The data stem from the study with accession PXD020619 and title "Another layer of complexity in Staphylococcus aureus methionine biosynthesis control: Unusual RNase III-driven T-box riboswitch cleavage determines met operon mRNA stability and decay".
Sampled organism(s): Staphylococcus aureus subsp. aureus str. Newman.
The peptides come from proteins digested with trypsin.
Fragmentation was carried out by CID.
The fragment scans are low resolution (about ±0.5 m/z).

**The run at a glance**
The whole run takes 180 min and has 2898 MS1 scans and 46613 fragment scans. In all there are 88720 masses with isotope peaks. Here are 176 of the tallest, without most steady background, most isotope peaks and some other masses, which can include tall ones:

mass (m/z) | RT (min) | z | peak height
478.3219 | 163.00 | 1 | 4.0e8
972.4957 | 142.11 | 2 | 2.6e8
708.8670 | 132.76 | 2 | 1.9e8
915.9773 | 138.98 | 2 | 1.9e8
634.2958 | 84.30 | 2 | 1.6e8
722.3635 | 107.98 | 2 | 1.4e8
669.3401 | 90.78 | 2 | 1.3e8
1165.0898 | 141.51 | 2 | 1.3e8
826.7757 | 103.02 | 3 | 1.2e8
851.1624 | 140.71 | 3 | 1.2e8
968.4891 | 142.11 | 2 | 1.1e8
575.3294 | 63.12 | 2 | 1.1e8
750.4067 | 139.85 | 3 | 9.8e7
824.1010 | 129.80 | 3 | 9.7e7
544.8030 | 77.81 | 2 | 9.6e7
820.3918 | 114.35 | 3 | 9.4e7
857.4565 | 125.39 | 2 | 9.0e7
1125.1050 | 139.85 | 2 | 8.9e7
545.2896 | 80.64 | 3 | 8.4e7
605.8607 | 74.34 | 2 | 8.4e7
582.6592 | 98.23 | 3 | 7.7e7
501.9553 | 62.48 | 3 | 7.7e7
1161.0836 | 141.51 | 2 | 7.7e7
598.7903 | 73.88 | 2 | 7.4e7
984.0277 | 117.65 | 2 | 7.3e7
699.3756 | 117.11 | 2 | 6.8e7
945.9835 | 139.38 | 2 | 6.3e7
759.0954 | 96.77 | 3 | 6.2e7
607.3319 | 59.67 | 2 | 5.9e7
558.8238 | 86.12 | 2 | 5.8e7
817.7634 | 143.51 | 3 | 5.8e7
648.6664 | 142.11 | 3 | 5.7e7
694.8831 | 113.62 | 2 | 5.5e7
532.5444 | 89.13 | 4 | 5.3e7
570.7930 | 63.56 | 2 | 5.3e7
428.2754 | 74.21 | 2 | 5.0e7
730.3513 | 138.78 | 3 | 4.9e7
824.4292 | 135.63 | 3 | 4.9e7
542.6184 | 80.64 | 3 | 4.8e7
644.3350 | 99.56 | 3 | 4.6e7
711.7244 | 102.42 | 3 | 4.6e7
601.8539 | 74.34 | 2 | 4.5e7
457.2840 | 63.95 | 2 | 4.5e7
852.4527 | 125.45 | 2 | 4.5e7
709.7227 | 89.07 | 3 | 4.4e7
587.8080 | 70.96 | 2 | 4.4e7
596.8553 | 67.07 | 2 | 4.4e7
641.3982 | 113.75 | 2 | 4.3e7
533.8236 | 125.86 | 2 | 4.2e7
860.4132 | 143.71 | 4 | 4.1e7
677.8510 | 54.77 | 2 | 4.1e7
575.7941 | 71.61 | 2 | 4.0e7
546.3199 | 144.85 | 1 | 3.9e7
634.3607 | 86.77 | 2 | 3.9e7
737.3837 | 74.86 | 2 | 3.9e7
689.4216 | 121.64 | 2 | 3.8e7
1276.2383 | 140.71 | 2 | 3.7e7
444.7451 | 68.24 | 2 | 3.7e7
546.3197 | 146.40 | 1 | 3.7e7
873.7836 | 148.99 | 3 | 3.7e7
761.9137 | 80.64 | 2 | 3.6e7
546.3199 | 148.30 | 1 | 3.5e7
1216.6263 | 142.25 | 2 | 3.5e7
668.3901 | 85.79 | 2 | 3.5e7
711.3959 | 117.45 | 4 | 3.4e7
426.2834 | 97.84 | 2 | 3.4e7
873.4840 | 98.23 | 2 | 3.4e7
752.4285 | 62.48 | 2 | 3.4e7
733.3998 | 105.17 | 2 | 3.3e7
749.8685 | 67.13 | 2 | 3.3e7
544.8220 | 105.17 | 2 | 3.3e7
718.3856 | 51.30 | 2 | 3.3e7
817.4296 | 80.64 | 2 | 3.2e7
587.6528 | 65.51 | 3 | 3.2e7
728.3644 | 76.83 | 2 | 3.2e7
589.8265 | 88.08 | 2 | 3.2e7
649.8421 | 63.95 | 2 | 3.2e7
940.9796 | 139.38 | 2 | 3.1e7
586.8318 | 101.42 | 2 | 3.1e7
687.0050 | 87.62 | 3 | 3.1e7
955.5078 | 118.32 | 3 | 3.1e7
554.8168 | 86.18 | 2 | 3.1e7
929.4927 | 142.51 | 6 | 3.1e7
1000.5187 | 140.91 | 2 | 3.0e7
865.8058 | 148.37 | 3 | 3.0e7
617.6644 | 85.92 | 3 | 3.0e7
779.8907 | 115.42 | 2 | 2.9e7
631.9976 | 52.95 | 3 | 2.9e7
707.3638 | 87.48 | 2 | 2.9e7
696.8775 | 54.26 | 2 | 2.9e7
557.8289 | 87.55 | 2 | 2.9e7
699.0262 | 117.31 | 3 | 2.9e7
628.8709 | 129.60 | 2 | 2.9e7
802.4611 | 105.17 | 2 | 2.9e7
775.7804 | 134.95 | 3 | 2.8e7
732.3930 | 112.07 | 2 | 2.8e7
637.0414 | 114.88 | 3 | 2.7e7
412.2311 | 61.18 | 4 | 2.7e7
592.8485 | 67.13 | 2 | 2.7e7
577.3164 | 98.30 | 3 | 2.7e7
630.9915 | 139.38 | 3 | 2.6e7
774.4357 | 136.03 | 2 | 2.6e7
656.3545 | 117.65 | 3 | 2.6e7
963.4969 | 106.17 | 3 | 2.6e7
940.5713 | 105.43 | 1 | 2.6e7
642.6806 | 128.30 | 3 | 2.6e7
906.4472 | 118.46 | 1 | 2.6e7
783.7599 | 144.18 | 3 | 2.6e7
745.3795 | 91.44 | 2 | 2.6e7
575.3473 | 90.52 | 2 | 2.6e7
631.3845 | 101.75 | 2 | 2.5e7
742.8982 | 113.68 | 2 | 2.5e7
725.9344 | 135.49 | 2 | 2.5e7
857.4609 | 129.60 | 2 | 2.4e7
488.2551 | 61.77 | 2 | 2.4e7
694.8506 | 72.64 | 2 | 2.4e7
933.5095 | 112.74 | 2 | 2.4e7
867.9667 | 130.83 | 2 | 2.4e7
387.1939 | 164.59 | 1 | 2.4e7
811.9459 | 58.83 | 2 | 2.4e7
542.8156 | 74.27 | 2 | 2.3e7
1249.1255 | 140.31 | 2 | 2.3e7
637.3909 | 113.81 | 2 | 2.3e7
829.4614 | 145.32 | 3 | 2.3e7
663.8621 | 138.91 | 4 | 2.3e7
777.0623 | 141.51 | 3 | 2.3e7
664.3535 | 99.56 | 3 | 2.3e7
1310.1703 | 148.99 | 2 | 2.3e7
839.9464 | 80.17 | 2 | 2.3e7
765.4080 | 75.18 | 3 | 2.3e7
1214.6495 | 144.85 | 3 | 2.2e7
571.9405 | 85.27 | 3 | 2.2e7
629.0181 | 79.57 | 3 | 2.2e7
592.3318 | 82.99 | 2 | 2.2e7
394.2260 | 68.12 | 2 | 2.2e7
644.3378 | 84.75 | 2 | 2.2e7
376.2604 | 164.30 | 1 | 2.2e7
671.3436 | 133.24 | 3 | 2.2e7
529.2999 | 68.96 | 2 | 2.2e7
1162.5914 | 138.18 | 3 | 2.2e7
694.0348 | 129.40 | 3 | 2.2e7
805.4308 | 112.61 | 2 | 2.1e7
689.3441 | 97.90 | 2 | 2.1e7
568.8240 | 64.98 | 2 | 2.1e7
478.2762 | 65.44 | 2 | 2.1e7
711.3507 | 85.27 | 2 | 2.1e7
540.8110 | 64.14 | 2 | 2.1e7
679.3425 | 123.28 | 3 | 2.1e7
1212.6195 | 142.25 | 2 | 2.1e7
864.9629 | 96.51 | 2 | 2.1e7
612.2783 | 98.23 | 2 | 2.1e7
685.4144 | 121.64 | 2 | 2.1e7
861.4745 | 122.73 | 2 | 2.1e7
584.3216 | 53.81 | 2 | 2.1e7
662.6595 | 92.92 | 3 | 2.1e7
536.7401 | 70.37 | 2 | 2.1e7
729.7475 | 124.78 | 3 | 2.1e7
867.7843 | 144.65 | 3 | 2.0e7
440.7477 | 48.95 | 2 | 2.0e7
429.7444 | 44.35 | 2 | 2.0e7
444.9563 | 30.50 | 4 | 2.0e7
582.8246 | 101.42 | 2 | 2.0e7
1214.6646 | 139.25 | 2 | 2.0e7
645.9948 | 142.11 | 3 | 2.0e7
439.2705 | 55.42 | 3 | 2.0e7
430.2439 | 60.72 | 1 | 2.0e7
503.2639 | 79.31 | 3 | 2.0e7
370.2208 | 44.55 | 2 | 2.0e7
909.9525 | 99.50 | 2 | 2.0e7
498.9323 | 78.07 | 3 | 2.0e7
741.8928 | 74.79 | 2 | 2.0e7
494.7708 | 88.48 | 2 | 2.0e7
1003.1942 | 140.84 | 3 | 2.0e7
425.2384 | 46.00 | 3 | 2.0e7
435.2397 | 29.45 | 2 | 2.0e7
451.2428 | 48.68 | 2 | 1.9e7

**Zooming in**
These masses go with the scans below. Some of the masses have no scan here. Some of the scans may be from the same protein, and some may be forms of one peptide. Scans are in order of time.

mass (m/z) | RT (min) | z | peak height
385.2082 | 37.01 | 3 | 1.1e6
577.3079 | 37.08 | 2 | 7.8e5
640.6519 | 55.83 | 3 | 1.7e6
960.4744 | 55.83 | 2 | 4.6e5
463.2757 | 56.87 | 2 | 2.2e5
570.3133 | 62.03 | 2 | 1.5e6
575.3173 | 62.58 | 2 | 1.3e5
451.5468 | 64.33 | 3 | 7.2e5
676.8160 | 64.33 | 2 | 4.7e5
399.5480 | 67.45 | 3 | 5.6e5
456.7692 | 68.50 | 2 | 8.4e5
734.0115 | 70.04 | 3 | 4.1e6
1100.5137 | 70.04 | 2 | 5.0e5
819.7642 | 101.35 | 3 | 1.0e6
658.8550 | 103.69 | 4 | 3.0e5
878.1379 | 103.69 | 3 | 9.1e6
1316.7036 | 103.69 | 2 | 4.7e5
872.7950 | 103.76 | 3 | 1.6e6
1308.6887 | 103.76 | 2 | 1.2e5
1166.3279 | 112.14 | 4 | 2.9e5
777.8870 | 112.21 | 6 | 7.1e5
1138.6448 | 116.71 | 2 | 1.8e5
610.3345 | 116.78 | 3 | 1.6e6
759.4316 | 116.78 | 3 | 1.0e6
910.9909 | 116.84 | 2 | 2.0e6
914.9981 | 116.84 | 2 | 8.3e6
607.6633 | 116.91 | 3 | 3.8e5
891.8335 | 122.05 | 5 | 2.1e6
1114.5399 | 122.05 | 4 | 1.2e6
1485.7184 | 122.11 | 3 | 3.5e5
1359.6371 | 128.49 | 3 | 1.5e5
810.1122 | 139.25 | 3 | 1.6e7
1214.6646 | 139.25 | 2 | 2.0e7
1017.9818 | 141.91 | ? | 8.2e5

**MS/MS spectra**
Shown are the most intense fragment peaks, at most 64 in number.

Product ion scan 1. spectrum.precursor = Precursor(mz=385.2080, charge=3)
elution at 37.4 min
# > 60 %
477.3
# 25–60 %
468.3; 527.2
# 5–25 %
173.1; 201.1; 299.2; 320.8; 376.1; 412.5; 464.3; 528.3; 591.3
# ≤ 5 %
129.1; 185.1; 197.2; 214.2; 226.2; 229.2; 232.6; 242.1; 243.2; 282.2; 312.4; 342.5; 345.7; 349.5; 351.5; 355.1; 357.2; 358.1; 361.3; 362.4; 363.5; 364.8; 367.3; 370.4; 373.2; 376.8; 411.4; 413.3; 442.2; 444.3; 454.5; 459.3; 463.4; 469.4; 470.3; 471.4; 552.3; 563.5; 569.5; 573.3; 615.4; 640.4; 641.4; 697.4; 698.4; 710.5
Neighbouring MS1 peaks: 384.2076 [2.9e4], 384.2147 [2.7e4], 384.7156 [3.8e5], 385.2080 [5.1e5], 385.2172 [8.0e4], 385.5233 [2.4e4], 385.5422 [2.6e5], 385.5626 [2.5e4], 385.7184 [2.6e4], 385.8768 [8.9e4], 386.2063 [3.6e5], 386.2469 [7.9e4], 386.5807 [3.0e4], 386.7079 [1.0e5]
Best candidate: TVENFVTHAK(+8)
Conf.: very high
Protein: Putative peptidyl-prolyl cis-trans isomerase (SAV0954, Q99VD4)
Assigned peaks:
* 464.3 = y4
* 563.5 = y5
* 710.5 = y6
* 477.3 = y8++
* 527.2 = y9++
* 201.1 = b2
* 591.3 = b5
* 468.3 = y8-H2O++
* 173.1 = a2

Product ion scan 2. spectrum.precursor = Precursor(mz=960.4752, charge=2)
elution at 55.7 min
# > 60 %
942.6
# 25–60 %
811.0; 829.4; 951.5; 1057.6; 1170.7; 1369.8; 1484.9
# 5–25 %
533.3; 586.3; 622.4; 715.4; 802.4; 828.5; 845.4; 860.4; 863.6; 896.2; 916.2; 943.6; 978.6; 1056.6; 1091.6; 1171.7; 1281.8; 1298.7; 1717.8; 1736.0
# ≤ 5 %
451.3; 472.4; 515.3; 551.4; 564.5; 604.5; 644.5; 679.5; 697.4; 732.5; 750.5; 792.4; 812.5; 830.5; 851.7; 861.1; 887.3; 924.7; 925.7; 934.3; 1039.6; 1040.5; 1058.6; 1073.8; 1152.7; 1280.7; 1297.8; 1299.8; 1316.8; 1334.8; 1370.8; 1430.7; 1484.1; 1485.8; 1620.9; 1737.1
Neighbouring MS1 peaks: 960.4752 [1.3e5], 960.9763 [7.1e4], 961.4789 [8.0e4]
Best candidate: EAVK(+8)DAQLDINENTADR(+10)
Conf.: very high
Protein: 3-oxoacyl-[acyl-carrier-protein] synthase 2 (fabF, Q5TKS0)
Assigned peaks:
* 472.4 = y4
* 586.3 = y5
* 715.4 = y6
* 829.4 = y7
* 942.6 = y8
* 1057.6 = y9
* 1170.7 = y10
* 1298.7 = y11
* 1369.8 = y12
* 1484.9 = y13
* 860.4 = y15++
* 896.2 = y16++
* 551.4 = b5
* 622.4 = b6
* 750.5 = b7
* 863.6 = b8
* 978.6 = b9
* 1091.6 = b10
* 1334.8 = b12
* 1736.0 = b16
* 697.4 = y6-H2O
* 812.5 = y7-NH3
* 1039.6 = y9-H2O
* 1040.5 = y9-NH3
* 1152.7 = y10-H2O
* 1280.7 = y11-H2O
* 1281.8 = y11-NH3
* 533.3 = b5-H2O
* 604.5 = b6-H2O
* 732.5 = b7-H2O
* 1073.8 = b10-H2O
* 1316.8 = b12-H2O
* 1430.7 = b13-H2O
* 1717.8 = b16-H2O
* 811.0 = y14++ or b15++
* 951.5 = precursor-H2O++
* 830.5 = y7 13C
* 943.6 = y8 13C
* 1058.6 = y9 13C
* 1171.7 = y10 13C
* 1299.8 = y11 13C
* 1370.8 = y12 13C
* 1485.8 = y13 13C
* 1737.1 = b16 13C

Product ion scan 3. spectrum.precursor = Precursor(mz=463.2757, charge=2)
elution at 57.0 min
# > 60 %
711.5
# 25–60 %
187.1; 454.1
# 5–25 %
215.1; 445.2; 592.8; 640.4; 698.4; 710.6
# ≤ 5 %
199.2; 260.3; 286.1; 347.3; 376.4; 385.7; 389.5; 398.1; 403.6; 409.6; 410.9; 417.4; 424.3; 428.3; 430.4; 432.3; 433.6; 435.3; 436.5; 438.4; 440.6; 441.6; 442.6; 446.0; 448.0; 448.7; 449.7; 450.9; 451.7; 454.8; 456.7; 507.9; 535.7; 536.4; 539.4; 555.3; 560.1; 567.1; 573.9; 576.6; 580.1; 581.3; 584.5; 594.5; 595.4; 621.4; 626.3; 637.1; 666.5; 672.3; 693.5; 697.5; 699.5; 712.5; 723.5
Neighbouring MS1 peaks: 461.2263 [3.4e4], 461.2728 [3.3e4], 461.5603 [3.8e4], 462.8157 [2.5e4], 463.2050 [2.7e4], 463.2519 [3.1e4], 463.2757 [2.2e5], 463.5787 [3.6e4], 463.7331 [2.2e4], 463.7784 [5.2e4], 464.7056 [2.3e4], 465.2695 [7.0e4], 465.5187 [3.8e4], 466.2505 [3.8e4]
Best candidate: TLATDIGVK(+8)
Conf.: very high
Protein: tRNA pseudouridine synthase B (truB, A6QGH0)
Assigned peaks:
* 424.3 = y4
* 640.4 = y6
* 711.5 = y7
* 215.1 = b2
* 286.1 = b3
* 693.5 = y7-H2O
* 187.1 = a2
* 454.1 = precursor-H2O++
* 712.5 = y7 13C

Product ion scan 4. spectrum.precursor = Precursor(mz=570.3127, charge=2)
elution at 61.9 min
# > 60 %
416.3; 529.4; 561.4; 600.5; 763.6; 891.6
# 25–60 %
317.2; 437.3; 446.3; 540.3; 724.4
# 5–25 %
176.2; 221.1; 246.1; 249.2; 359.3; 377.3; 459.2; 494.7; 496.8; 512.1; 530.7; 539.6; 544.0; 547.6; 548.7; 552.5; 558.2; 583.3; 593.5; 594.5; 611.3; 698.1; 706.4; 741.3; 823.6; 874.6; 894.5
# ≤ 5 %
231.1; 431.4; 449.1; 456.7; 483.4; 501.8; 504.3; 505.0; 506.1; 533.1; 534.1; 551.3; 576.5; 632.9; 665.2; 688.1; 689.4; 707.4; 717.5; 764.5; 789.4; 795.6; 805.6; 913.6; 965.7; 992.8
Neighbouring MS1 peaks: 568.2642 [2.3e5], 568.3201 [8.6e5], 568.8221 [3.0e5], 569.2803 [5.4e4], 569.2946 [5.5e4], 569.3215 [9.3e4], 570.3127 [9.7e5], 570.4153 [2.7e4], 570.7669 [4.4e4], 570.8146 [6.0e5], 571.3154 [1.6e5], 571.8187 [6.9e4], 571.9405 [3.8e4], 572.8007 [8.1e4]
Best candidate: FTQYAIVAAR
Conf.: very high
Protein: 3-oxoacyl-[acyl-carrier-protein] synthase 2 (fabF, Q5TKS0)
Assigned peaks:
* 246.1 = y2
* 317.2 = y3
* 416.3 = y4
* 529.4 = y5
* 600.5 = y6
* 763.6 = y7
* 891.6 = y8
* 446.3 = y8++
* 496.8 = y9++
* 249.2 = b2
* 377.3 = b3
* 540.3 = b4
* 611.3 = b5
* 724.4 = b6
* 823.6 = b7
* 894.5 = b8
* 874.6 = y8-NH3
* 231.1 = b2-H2O
* 359.3 = b3-H2O
* 706.4 = b6-H2O
* 805.6 = b7-H2O
* 221.1 = a2
* 561.4 = precursor-H2O++
* 764.5 = y7 13C

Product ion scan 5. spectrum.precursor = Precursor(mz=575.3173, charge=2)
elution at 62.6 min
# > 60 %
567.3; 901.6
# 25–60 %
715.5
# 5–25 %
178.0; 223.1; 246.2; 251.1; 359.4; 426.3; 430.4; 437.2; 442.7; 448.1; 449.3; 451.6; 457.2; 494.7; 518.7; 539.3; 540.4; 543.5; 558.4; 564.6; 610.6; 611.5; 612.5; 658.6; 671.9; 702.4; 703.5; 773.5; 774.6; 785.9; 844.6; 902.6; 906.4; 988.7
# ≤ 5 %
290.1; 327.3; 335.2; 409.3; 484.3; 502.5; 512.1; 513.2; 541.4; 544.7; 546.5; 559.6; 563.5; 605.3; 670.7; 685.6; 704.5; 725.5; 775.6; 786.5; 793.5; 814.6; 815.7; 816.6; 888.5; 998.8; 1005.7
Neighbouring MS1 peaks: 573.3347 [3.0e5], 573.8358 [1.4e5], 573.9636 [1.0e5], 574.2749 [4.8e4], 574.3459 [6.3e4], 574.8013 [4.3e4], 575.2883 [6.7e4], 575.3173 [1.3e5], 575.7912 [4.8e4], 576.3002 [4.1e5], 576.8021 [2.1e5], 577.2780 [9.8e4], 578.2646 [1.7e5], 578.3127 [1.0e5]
Relative to scan 4, this peptide measures about 10.01 Da heavier. The peaks in common include scan 4's b4 and b5. Shifted by that mass: that scan's y3 to 327.3, y4 to 426.3, y5 to 539.3, y6 to 610.6, y7 to 773.5.
Best candidate: FTQYAIVAAR(+10)
Conf.: very high
Protein: 3-oxoacyl-[acyl-carrier-protein] synthase 2 (fabF, Q5TKS0)
Assigned peaks:
* 327.3 = y3
* 426.3 = y4
* 539.3 = y5
* 610.6 = y6
* 773.5 = y7
* 901.6 = y8
* 540.4 = b4
* 611.5 = b5
* 409.3 = y4-NH3
* 359.4 = b3-H2O
* 567.3 = precursor-NH3++
* 902.6 = y8 13C

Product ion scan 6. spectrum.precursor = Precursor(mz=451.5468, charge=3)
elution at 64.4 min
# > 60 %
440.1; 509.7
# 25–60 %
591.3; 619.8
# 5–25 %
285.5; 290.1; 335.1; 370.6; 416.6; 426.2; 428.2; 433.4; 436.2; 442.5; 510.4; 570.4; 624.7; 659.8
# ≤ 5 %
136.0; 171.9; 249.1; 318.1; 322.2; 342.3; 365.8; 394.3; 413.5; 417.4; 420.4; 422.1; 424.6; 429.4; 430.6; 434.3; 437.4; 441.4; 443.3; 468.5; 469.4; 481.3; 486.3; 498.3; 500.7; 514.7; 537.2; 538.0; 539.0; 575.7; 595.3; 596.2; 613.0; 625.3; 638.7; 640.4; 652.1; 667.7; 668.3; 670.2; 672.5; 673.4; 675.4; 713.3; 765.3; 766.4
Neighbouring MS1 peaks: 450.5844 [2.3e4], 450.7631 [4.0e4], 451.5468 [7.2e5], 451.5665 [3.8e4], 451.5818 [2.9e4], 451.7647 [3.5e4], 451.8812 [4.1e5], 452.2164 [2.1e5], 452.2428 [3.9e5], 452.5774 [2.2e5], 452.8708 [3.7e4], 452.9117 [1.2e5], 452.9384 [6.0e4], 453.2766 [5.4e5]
Best candidate: NGYYDGITFHR(+10)
Conf.: very high
Protein: Putative peptidyl-prolyl cis-trans isomerase (SAV0954, Q99VD4)
Assigned peaks:
* 322.2 = y2
* 469.4 = y3
* 570.4 = y4
* 285.5 = y4++
* 370.6 = y6++
* 428.2 = y7++
* 509.7 = y8++
* 591.3 = y9++
* 619.8 = y10++
* 171.9 = b2
* 335.1 = b3
* 670.2 = b6
* 318.1 = b3-NH3
* 765.3 = b7-H2O
* 136.0 = Imm-Y
* 766.4 = b7-H2O 13C

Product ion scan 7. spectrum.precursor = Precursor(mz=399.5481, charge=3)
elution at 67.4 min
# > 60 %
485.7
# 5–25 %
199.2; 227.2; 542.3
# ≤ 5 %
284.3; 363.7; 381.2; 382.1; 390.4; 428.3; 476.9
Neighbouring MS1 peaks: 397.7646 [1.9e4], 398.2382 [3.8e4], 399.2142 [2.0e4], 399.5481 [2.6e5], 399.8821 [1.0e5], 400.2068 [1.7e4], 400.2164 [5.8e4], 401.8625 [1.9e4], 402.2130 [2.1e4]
Best candidate: IIDESGLHFR(+10)
Conf.: low
Close rivals: LIDESGLHFR(+10), low
The I/L forms fit the peaks equally well.
Protein: Uncharacterized protein (NWMN_1200, A0A0H3K8B5)
Assigned peaks for the leading candidate:
* 363.7 = y6++
* 485.7 = y8++
* 542.3 = y9++
* 227.2 = b2
* 476.9 = y8-H2O++
* 199.2 = a2

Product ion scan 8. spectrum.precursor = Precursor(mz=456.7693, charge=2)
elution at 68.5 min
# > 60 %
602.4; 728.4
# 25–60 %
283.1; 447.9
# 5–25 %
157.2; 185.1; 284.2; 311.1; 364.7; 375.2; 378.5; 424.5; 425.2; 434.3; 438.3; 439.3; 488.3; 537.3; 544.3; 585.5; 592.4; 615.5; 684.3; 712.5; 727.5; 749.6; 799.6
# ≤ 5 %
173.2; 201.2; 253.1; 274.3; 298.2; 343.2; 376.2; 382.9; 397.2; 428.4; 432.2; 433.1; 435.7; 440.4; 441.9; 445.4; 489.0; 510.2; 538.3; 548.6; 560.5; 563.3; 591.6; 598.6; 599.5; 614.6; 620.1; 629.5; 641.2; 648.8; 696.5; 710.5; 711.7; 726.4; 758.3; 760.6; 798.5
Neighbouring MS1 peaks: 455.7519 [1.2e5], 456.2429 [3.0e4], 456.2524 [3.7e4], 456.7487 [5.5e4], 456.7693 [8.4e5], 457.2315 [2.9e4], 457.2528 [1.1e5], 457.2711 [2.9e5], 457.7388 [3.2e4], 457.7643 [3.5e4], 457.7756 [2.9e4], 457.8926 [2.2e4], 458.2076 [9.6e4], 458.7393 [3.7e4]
Best candidate: IALAM(ox)IEK(+8)
Conf.: very high
Protein: Cysteine synthase (cysK, P63870)
Assigned peaks:
* 284.2 = y2
* 544.3 = y4
* 615.5 = y5
* 728.4 = y6
* 364.7 = y6++
* 799.6 = y7
* 185.1 = b2
* 298.2 = b3
* 629.5 = b6
* 710.5 = y6-H2O
* 157.2 = a2
* 488.3 = a5
* 447.9 = precursor-H2O++

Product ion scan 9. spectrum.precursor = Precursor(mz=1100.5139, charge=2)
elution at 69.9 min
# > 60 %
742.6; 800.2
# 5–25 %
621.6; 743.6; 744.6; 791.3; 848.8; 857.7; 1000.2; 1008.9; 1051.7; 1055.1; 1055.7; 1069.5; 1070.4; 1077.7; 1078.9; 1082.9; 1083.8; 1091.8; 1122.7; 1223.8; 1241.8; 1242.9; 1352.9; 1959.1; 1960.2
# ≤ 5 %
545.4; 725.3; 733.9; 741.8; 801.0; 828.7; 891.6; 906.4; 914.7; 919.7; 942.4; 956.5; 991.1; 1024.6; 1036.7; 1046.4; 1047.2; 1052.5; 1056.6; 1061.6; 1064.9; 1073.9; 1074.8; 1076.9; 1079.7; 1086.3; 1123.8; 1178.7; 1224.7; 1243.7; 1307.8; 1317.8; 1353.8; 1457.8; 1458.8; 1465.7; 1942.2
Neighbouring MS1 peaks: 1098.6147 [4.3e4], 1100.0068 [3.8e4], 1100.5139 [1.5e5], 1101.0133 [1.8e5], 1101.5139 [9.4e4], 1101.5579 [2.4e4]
Best candidate: ALSTNDDIETAC(cam)R(+10)PFQEGR(+10)
Conf.: very high
Protein: 3-oxoacyl-[acyl-carrier-protein] synthase 2 (fabF, Q5TKS0)
Assigned peaks:
* 1069.5 = y8
* 1241.8 = y10
* 621.6 = y10++
* 742.6 = y12++
* 800.2 = y13++
* 857.7 = y14++
* 914.7 = y15++
* 1457.8 = b13
* 1959.1 = b17
* 891.6 = y7-H2O
* 1051.7 = y8-H2O
* 1122.7 = y9-H2O
* 1223.8 = y10-H2O
* 1352.9 = y11-H2O
* 791.3 = y13-H2O++
* 942.4 = b9-NH3
* 1091.8 = precursor-H2O++
* 1052.5 = y8-H2O 13C
* 1242.9 = y10 13C
* 1458.8 = b13 13C
* 1960.2 = b17 13C

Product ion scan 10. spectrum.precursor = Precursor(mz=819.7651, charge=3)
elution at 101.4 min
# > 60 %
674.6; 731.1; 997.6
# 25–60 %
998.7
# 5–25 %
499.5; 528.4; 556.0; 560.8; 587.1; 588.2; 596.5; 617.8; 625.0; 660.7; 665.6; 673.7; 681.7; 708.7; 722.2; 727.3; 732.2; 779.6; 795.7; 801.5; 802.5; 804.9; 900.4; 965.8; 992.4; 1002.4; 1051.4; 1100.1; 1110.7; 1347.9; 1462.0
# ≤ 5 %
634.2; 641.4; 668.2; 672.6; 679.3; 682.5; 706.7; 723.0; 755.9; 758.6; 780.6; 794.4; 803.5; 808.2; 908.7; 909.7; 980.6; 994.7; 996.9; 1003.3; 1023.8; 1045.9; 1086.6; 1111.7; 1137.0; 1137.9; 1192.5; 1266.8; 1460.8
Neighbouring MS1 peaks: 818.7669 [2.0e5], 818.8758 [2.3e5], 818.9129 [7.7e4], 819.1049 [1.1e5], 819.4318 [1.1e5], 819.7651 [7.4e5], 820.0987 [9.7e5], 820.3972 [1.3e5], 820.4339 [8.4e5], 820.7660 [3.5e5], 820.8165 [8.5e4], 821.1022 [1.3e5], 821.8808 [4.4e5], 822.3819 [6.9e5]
Best candidate: IGHTGTLDPEVAGVLPVC(cam)IGNATR(+10)
Conf.: very high
Protein: tRNA pseudouridine synthase B (truB, A6QGH0)
Assigned peaks:
* 528.4 = y5
* 641.4 = y6
* 801.5 = y7
* 997.6 = y9
* 499.5 = y9++
* 1110.7 = y10
* 556.0 = y10++
* 1266.8 = y12
* 634.2 = y12++
* 996.9 = y19++
* 795.7 = b8
* 1347.9 = b14
* 674.6 = b14++
* 1460.8 = b15
* 731.1 = b15++
* 779.6 = b16++
* 965.8 = b19++
* 1051.4 = b21++
* 980.6 = y9-NH3
* 665.6 = b14-H2O++
* 722.2 = b15-H2O++
* 625.0 = b13++ or y12-H2O++
* 802.5 = y7 13C
* 998.7 = y9 13C
* 1111.7 = y10 13C

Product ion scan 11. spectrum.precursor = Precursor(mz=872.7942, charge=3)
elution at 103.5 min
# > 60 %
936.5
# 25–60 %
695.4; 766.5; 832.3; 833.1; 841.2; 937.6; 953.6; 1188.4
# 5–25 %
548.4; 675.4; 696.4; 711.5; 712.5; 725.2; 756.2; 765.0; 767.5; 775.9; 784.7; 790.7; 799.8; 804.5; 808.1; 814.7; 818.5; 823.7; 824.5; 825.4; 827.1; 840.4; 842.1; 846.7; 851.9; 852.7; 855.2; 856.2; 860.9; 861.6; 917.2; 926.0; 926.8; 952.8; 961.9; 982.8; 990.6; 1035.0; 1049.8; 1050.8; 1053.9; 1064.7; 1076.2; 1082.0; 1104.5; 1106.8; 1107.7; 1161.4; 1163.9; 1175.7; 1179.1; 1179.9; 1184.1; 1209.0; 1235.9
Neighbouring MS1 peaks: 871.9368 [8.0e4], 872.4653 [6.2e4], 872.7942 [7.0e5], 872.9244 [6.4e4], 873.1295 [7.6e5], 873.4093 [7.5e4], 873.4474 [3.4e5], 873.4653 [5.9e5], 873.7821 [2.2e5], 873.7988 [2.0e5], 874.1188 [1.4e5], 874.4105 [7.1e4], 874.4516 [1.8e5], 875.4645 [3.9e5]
Best candidate: IKPGDTIVEPTSGNTGIGLAFVC(cam)AAK
Conf.: very high
Protein: Cysteine synthase (cysK, P63870)
Assigned peaks:
* 548.4 = y5
* 695.4 = y6
* 766.5 = y7
* 936.5 = y9
* 1106.8 = y11
* 1053.9 = y21++
* 1188.4 = y24++
* 824.5 = b8
* 953.6 = b9
* 756.2 = b15++
* 784.7 = b16++
* 841.2 = b17++
* 926.0 = b19++
* 961.9 = b20++
* 1235.9 = b25++
* 823.7 = y17-H2O++
* 917.2 = b19-H2O++
* 952.8 = b20-H2O++
* 832.3 = y17++ or b17-H2O++
* 696.4 = y6 13C
* 767.5 = y7 13C
* 825.4 = b8 13C
* 937.6 = y9 13C
* 1107.7 = y11 13C

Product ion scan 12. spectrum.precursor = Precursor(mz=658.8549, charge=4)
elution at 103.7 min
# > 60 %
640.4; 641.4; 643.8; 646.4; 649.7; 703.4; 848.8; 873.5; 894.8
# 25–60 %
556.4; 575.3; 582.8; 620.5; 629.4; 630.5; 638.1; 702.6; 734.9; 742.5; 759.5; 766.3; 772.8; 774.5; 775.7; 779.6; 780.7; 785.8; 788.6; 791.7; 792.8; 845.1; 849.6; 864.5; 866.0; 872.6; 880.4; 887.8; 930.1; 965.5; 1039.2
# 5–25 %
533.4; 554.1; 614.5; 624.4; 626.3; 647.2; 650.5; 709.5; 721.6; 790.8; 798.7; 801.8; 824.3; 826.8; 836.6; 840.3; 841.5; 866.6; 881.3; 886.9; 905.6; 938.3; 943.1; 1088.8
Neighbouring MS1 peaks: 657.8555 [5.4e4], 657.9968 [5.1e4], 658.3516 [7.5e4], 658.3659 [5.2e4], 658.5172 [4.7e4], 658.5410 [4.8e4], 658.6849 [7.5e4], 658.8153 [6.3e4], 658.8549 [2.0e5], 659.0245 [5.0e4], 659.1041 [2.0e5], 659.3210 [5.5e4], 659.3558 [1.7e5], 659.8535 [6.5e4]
Best candidate: IK(+8)PGDTIVEPTSGNTGIGLAFVC(cam)AAK(+8)
Conf.: high
Protein: Cysteine synthase (cysK, P63870)
Assigned peaks:
* 556.4 = y5
* 703.4 = y6
* 774.5 = y7
* 887.8 = y8
* 620.5 = b6
* 709.5 = b14++
* 845.1 = b17++
* 873.5 = b18++
* 930.1 = b19++
* 965.5 = b20++
* 1039.2 = b21++
* 1088.8 = b22++

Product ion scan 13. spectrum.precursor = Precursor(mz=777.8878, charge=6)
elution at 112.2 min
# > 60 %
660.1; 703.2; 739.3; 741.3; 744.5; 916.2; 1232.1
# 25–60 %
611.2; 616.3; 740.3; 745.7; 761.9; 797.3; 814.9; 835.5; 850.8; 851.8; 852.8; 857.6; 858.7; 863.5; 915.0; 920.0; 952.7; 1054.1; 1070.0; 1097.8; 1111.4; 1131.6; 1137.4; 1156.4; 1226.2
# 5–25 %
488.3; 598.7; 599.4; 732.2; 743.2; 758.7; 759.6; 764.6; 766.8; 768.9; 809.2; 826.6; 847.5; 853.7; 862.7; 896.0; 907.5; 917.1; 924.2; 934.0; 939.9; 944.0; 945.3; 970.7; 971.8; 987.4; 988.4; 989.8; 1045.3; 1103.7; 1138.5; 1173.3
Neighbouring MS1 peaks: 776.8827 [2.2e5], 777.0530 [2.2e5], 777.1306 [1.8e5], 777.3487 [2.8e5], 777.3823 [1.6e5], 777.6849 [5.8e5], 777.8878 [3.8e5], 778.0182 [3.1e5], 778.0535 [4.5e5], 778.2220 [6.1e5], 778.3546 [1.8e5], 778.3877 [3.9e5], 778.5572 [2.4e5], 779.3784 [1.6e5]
Best candidate: AK(+8)ELK(+8)EEHGYFEPQQFENPANPEVHELTTGPELLQQFEGK(+8)
Conf.: high
Protein: Cysteine synthase (cysK, P63870)
Assigned peaks:
* 488.3 = y4
* 616.3 = y5
* 744.5 = y6
* 857.6 = y7
* 970.7 = y8
* 1173.3 = y21++
* 814.9 = y22+++
* 896.0 = y24+++
* 916.2 = b15++
* 989.8 = b16++
* 1054.1 = b17++
* 1111.4 = b18++
* 797.3 = b20+++
* 835.5 = b21+++
* 826.6 = b7-H2O
* 1137.4 = b29+++ or y20++

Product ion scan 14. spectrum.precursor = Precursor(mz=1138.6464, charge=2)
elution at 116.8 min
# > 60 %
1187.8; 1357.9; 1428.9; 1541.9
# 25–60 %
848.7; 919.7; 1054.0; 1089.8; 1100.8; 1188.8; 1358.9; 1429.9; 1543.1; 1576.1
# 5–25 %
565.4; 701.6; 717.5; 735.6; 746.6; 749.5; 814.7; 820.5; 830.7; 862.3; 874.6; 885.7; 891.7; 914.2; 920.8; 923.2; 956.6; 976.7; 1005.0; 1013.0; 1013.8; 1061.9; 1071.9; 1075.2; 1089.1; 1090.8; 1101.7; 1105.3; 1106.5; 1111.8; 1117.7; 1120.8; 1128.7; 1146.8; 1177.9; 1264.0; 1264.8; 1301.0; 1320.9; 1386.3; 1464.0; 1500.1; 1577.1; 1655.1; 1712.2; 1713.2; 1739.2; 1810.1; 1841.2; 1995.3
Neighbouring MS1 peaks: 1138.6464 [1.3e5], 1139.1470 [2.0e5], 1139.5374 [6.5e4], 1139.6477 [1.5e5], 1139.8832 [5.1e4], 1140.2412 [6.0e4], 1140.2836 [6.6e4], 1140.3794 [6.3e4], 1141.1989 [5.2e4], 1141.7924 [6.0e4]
Best candidate: VAK(+8)EEGILAGISSGAAIYAAIQK(+8)
Conf.: very high
Protein: Cysteine synthase (cysK, P63870)
Assigned peaks:
* 701.6 = y6
* 814.7 = y7
* 885.7 = y8
* 956.6 = y9
* 1013.8 = y10
* 1100.8 = y11
* 1187.8 = y12
* 1301.0 = y13
* 1357.9 = y14
* 1428.9 = y15
* 1541.9 = y16
* 1655.1 = y17
* 1712.2 = y18
* 1841.2 = y19
* 1054.0 = y21++
* 565.4 = b5
* 735.6 = b7
* 848.7 = b8
* 919.7 = b9
* 976.7 = b10
* 1089.8 = b11
* 1264.0 = b13
* 1320.9 = b14
* 1576.1 = b17
* 1739.2 = b18
* 1810.1 = b19
* 717.5 = b7-H2O
* 830.7 = b8-H2O
* 891.7 = a9
* 920.8 = b9 13C
* 1090.8 = b11 13C
* 1101.7 = y11 13C
* 1188.8 = y12 13C
* 1264.8 = b13 13C
* 1358.9 = y14 13C
* 1429.9 = y15 13C
* 1543.1 = y16 13C
* 1577.1 = b17 13C
* 1713.2 = y18 13C

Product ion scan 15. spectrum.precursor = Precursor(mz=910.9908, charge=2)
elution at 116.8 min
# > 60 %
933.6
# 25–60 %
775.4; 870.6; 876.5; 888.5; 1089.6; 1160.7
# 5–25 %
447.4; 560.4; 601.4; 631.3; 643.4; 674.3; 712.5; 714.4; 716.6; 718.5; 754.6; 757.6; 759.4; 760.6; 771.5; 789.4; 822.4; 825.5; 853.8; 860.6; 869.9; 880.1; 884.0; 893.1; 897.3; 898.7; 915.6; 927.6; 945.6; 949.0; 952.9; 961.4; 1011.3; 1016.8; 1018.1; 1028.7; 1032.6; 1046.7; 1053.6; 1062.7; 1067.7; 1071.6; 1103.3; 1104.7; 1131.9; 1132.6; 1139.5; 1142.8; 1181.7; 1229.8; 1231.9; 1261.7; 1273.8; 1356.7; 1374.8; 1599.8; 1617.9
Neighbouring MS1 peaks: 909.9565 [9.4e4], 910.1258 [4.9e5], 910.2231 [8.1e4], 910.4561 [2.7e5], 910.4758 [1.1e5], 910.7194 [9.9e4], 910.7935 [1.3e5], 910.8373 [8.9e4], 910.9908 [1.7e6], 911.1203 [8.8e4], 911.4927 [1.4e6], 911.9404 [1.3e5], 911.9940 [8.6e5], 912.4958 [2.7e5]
Best candidate: TIDAFLAGVGTGGTLSGVGK
Conf.: very high
Protein: Cysteine synthase (cysK, P63870)
Assigned peaks:
* 447.4 = y5
* 560.4 = y6
* 718.5 = y8
* 775.4 = y9
* 876.5 = y10
* 933.6 = y11
* 1032.6 = y12
* 1089.6 = y13
* 1273.8 = y15
* 789.4 = b8
* 888.5 = b9
* 945.6 = b10
* 1046.7 = b11
* 1261.7 = b14
* 1374.8 = b15
* 1617.9 = b18
* 757.6 = y9-H2O
* 915.6 = y11-H2O
* 1071.6 = y13-H2O
* 714.4 = b7-H2O
* 771.5 = b8-H2O
* 870.6 = b9-H2O
* 1028.7 = b11-H2O
* 1356.7 = b15-H2O
* 1599.8 = b18-H2O
* 1132.6 = a13
* 643.4 = b6-H2O or y7-H2O
* 860.6 = a9 or y19++
* 1160.7 = y14 or b13

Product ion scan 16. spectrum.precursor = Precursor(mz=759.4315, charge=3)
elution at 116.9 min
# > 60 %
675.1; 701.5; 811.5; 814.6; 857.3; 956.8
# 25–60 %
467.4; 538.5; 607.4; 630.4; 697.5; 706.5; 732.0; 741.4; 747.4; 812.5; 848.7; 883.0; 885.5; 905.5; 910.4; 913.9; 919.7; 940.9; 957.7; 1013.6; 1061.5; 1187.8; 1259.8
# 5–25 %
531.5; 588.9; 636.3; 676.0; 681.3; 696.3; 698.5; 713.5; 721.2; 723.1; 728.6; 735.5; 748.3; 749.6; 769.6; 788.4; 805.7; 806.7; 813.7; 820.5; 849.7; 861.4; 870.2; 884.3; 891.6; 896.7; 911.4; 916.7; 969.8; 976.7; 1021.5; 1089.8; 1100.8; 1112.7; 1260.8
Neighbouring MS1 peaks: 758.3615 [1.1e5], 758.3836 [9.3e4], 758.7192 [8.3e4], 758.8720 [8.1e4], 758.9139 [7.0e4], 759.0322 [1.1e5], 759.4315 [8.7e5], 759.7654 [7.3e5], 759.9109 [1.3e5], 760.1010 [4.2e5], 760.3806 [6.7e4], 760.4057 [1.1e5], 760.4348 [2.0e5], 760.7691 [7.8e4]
Same neutral mass as scan 14, in a different charge state and at about the same time. Shared peaks include scan 14's b9, b11, y6, y7, y9, y10, y11 and y12.
Best candidate: VAK(+8)EEGILAGISSGAAIYAAIQK(+8)
Conf.: very high
Protein: Cysteine synthase (cysK, P63870)
Assigned peaks:
* 467.4 = y4
* 538.5 = y5
* 701.5 = y6
* 814.6 = y7
* 956.8 = y9
* 1013.6 = y10
* 1100.8 = y11
* 1187.8 = y12
* 735.5 = b7
* 848.7 = b8
* 919.7 = b9
* 1089.8 = b11
* 588.9 = b12++
* 732.0 = b16++
* 788.4 = b17++
* 870.2 = b18++
* 905.5 = b19++
* 940.9 = b20++
* 1061.5 = b22++
* 723.1 = b16-H2O++
* 896.7 = b19-H2O++
* 976.7 = b10 or y20-H2O++
* 849.7 = b8 13C
* 957.7 = y9 13C

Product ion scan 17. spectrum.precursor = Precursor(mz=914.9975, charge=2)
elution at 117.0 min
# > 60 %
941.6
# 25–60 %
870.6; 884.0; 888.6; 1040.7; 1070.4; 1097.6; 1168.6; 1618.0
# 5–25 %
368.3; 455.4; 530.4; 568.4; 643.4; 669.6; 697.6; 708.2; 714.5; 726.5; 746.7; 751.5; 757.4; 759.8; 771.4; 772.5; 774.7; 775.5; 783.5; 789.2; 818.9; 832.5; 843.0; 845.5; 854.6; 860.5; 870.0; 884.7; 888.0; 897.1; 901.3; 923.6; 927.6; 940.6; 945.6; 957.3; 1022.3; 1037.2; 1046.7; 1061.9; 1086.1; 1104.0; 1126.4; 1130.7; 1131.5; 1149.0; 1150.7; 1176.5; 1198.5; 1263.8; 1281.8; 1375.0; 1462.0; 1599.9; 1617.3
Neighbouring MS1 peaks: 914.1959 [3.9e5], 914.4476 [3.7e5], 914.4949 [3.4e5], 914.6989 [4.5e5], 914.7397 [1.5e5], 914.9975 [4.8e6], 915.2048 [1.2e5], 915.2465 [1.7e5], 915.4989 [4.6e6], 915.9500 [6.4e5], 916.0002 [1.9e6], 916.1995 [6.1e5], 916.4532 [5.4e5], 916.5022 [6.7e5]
Compared with scan 15, the neutral mass is about 8.01 Da heavier. The peaks in common include scan 15's b9, b10, b11, b15 and b18. Moved by the same mass: scan 15's y5 to 455.4, y6 to 568.4, y8 to 726.5, y9 to 783.5, y10 to 884.7.
Best candidate: TIDAFLAGVGTGGTLSGVGK(+8)
Conf.: very high
Protein: Cysteine synthase (cysK, P63870)
Assigned peaks:
* 368.3 = y4
* 455.4 = y5
* 568.4 = y6
* 669.6 = y7
* 726.5 = y8
* 783.5 = y9
* 884.7 = y10
* 941.6 = y11
* 1040.7 = y12
* 1097.6 = y13
* 1168.6 = y14
* 1281.8 = y15
* 888.6 = b9
* 945.6 = b10
* 1046.7 = b11
* 1375.0 = b15
* 1462.0 = b16
* 1618.0 = b18
* 923.6 = y11-H2O
* 1150.7 = y14-H2O
* 1263.8 = y15-H2O
* 530.4 = b5-H2O
* 643.4 = b6-H2O
* 714.5 = b7-H2O
* 771.4 = b8-H2O
* 870.6 = b9-H2O
* 927.6 = b10-H2O
* 1599.9 = b18-H2O
* 860.5 = a9
* 772.5 = b8-H2O 13C

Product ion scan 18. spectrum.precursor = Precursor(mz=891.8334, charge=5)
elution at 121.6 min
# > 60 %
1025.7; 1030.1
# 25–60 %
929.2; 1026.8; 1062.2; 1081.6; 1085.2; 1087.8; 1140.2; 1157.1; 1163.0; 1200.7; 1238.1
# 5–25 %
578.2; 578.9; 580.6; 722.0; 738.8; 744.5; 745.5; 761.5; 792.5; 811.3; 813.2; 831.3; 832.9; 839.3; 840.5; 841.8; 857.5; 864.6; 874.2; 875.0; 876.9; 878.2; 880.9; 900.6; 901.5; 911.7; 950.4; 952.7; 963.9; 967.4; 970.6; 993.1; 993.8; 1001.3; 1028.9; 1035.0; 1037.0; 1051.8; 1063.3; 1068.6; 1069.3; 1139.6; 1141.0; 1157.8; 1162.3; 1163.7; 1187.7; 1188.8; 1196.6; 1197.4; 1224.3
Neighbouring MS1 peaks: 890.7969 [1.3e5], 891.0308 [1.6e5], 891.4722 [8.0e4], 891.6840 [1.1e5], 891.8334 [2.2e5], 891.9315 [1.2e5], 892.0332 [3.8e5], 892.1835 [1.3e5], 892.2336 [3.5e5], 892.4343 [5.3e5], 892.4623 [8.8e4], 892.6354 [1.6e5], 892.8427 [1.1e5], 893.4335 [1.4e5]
Relative to scan 13, this peptide measures about 207.15 Da lighter. Recurring here: scan 13's y6, y7 and y8.
Best candidate: ELK(+8)EEHGYFEPQQFENPANPEVHELTTGPELLQQFEGK(+8)
Conf.: high
Protein: Cysteine synthase (cysK, P63870)
Assigned peaks:
* 744.5 = y6
* 857.5 = y7
* 970.6 = y8
* 1196.6 = y10
* 1030.1 = y27+++
* 831.3 = b7
* 1163.0 = b30+++
* 1200.7 = b31+++
* 1238.1 = b32+++

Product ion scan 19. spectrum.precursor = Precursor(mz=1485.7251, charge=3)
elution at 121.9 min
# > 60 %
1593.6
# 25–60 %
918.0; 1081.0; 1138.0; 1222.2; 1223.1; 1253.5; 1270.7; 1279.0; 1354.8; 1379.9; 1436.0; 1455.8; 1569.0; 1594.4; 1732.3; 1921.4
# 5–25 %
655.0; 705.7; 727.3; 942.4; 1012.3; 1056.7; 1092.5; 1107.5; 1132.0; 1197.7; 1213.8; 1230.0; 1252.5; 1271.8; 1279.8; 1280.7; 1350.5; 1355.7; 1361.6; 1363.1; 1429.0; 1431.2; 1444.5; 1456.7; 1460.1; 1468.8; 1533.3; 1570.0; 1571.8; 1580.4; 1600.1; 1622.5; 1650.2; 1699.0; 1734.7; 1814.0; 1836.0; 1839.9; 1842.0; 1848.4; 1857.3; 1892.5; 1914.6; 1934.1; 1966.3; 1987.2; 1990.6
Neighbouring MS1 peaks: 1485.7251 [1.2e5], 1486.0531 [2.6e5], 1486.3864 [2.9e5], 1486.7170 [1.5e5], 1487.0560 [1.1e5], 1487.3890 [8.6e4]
Best candidate: ELK(+8)EEHGYFEPQQFENPANPEVHELTTGPELLQQFEGK(+8)
Conf.: high
Protein: Cysteine synthase (cysK, P63870)
Assigned peaks:
* 1354.8 = y12
* 1455.8 = y13
* 1569.0 = y14
* 918.0 = y16++
* 1934.1 = y17
* 1081.0 = y19++
* 1138.0 = y20++
* 1279.0 = y23++
* 1593.6 = y28++
* 1270.7 = b10
* 1379.9 = b23++
* 1444.5 = b24++
* 1271.8 = b10 13C
* 1355.7 = y12 13C
* 1456.7 = y13 13C
* 1570.0 = y14 13C

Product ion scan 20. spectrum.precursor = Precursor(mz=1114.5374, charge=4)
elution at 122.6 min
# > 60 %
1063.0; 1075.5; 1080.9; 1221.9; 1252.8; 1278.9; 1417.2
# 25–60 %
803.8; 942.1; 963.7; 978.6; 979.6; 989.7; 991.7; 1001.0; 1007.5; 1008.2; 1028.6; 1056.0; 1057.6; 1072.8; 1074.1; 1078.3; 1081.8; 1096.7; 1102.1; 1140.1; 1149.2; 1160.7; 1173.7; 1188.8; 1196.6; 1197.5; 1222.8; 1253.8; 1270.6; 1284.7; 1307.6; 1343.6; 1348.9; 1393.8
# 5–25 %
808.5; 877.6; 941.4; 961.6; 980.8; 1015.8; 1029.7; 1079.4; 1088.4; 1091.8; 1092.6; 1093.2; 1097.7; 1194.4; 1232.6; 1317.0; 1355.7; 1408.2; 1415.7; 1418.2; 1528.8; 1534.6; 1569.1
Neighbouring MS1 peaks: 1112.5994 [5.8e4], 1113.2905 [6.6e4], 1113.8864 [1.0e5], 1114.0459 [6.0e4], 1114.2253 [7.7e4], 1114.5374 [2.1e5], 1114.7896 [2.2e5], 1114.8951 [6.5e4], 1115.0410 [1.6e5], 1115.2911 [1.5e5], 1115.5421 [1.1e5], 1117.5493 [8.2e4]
Same neutral mass as scan 19, at another charge. Recurring here: that scan's b10, y14, y19++ and y23++.
Best candidate: ELK(+8)EEHGYFEPQQFENPANPEVHELTTGPELLQQFEGK(+8)
Conf.: high
Protein: Cysteine synthase (cysK, P63870)
Assigned peaks:
* 1196.6 = y10
* 1569.1 = y14
* 1080.9 = y19++
* 1221.9 = y22++
* 1278.9 = y23++
* 1343.6 = y24++
* 1417.2 = y25++
* 1270.6 = b10
* 1007.5 = b16++
* 1056.0 = b17++
* 1091.8 = b18++
* 1197.5 = b20++
* 1001.0 = b25+++

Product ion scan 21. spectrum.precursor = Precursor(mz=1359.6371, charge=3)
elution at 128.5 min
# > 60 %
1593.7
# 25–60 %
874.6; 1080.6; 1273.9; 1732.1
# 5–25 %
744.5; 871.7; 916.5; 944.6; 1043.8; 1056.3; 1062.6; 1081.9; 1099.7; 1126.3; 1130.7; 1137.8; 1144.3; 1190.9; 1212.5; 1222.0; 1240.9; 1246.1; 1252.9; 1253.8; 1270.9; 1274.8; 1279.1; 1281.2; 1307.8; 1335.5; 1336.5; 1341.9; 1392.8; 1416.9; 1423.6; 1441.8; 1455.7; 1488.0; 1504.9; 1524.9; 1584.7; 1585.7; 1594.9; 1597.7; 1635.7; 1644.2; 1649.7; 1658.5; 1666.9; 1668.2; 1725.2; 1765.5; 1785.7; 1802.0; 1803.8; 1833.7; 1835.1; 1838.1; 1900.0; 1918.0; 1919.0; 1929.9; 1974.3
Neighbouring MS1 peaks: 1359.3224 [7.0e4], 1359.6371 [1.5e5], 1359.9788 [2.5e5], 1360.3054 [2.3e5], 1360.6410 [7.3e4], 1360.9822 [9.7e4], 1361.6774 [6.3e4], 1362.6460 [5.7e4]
Compared with scan 20, this peptide measures about 378.23 Da lighter. Shared peaks include scan 20's y19++, y22++, y23++ and y25++.
Best candidate: EEHGYFEPQQFENPANPEVHELTTGPELLQQFEGK(+8)
Conf.: high
Protein: Cysteine synthase (cysK, P63870)
Assigned peaks:
* 744.5 = y6
* 1099.7 = y9
* 1253.8 = y11
* 1455.7 = y13
* 1835.1 = y16
* 1080.6 = y19++
* 1137.8 = y20++
* 1222.0 = y22++
* 1279.1 = y23++
* 1416.9 = y25++
* 1593.7 = y28++
* 1273.9 = y33+++
* 1392.8 = b11
* 1635.7 = b13
* 1803.8 = b15
* 1918.0 = b16
* 1190.9 = b20++
* 1900.0 = b16-H2O
* 1246.1 = b21-H2O++
* 1919.0 = b16 13C

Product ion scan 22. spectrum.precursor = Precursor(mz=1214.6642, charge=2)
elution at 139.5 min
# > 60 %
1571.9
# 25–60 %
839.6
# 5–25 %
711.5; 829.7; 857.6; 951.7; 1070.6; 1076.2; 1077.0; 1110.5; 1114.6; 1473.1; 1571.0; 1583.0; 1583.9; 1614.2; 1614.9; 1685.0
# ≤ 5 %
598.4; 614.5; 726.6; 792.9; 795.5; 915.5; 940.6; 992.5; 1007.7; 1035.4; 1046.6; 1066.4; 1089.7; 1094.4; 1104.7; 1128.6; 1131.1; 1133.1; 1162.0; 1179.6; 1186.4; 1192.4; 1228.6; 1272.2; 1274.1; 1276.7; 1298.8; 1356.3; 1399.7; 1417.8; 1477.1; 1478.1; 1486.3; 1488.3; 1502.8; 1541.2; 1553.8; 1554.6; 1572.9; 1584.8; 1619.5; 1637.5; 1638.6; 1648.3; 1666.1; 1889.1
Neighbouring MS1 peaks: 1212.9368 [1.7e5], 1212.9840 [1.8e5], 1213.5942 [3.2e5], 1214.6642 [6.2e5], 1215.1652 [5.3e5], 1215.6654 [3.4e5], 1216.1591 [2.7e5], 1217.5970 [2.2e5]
Best candidate: LQGLGAGFIPGTLNTEIYDSIIK(+8)
Conf.: high
Protein: Cysteine synthase (cysK, P63870)
Assigned peaks:
* 1089.7 = y9
* 1417.8 = y12
* 1571.9 = y14
* 1685.0 = y15
* 1889.1 = y17
* 857.6 = b9
* 1298.8 = y11-H2O
* 1399.7 = y12-H2O
* 1553.8 = y14-H2O
* 726.6 = b8-H2O
* 839.6 = b9-H2O
* 1666.1 = b17-NH3
* 829.7 = a9
* 1554.6 = y14-H2O 13C
* 1572.9 = y14 13C

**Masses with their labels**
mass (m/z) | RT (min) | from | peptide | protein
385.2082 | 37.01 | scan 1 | TVENFVTHAK(+8) | SAV0954
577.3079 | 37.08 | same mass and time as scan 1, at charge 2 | TVENFVTHAK(+8) | SAV0954
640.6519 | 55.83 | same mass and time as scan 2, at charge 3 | EAVK(+8)DAQLDINENTADR(+10) | fabF
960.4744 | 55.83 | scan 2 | EAVK(+8)DAQLDINENTADR(+10) | fabF
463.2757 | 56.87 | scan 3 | TLATDIGVK(+8) | truB
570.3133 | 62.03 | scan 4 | FTQYAIVAAR | fabF
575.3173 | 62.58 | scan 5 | FTQYAIVAAR(+10) | fabF
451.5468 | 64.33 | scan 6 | NGYYDGITFHR(+10) | SAV0954
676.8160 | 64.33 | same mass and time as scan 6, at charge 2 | NGYYDGITFHR(+10) | SAV0954
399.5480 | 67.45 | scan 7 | IIDESGLHFR(+10) (I or L uncertain) | Uncharacterized protein (A0A0H3K8B5)
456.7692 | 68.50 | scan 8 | IALAM(ox)IEK(+8) | cysK
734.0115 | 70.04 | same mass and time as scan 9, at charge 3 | ALSTNDDIETAC(cam)R(+10)PFQEGR(+10) | fabF
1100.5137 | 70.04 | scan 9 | ALSTNDDIETAC(cam)R(+10)PFQEGR(+10) | fabF
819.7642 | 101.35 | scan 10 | IGHTGTLDPEVAGVLPVC(cam)IGNATR(+10) | truB
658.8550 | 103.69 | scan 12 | IK(+8)PGDTIVEPTSGNTGIGLAFVC(cam)AAK(+8) | cysK
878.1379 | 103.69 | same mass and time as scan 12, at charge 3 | IK(+8)PGDTIVEPTSGNTGIGLAFVC(cam)AAK(+8) | cysK
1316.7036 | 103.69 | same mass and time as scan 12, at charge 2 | IK(+8)PGDTIVEPTSGNTGIGLAFVC(cam)AAK(+8) | cysK
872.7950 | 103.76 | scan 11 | IKPGDTIVEPTSGNTGIGLAFVC(cam)AAK | cysK
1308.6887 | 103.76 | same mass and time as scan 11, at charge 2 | IKPGDTIVEPTSGNTGIGLAFVC(cam)AAK | cysK
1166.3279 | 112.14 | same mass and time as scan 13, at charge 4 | AK(+8)ELK(+8)EEHGYFEPQQFENPANPEVHELTTGPELLQQFEGK(+8) | cysK
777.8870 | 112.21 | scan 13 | AK(+8)ELK(+8)EEHGYFEPQQFENPANPEVHELTTGPELLQQFEGK(+8) | cysK
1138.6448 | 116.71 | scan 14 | VAK(+8)EEGILAGISSGAAIYAAIQK(+8) | cysK
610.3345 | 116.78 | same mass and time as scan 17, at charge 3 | TIDAFLAGVGTGGTLSGVGK(+8) | cysK
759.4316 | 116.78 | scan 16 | VAK(+8)EEGILAGISSGAAIYAAIQK(+8) | cysK
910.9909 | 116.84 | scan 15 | TIDAFLAGVGTGGTLSGVGK | cysK
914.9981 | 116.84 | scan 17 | TIDAFLAGVGTGGTLSGVGK(+8) | cysK
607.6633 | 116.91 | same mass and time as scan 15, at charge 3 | TIDAFLAGVGTGGTLSGVGK | cysK
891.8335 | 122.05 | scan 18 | ELK(+8)EEHGYFEPQQFENPANPEVHELTTGPELLQQFEGK(+8) | cysK
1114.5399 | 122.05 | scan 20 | ELK(+8)EEHGYFEPQQFENPANPEVHELTTGPELLQQFEGK(+8) | cysK
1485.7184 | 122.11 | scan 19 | ELK(+8)EEHGYFEPQQFENPANPEVHELTTGPELLQQFEGK(+8) | cysK
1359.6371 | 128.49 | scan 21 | EEHGYFEPQQFENPANPEVHELTTGPELLQQFEGK(+8) | cysK
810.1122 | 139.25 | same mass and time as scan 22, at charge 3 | LQGLGAGFIPGTLNTEIYDSIIK(+8) | cysK
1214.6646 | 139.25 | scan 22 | LQGLGAGFIPGTLNTEIYDSIIK(+8) | cysK
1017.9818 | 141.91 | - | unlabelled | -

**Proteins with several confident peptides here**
- Scans 1 and 6: 2 peptides of Putative peptidyl-prolyl cis-trans isomerase (SAV0954, Q99VD4). These scans cover residues 39-59 of its 197 residues.
- Scans 2, 4, 5 and 9: 3 peptides of 3-oxoacyl-[acyl-carrier-protein] synthase 2 (fabF, Q5TKS0). These scans cover residues 68-94 and 202-220 of its 403 residues.
- Scans 3 and 10: 2 peptides of tRNA pseudouridine synthase B (truB, A6QGH0). These scans cover residues 32-55 and 181-189 of its 305 residues.
- Scans 8, 11, 12, 13, 14, 15, 16, 17, 18, 19, 20, 21 and 22: 8 peptides of Cysteine synthase (cysK, P63870). These scans cover residues 49-56, 63-88, 131-190, 222-244 and 257-279 of its 310 residues.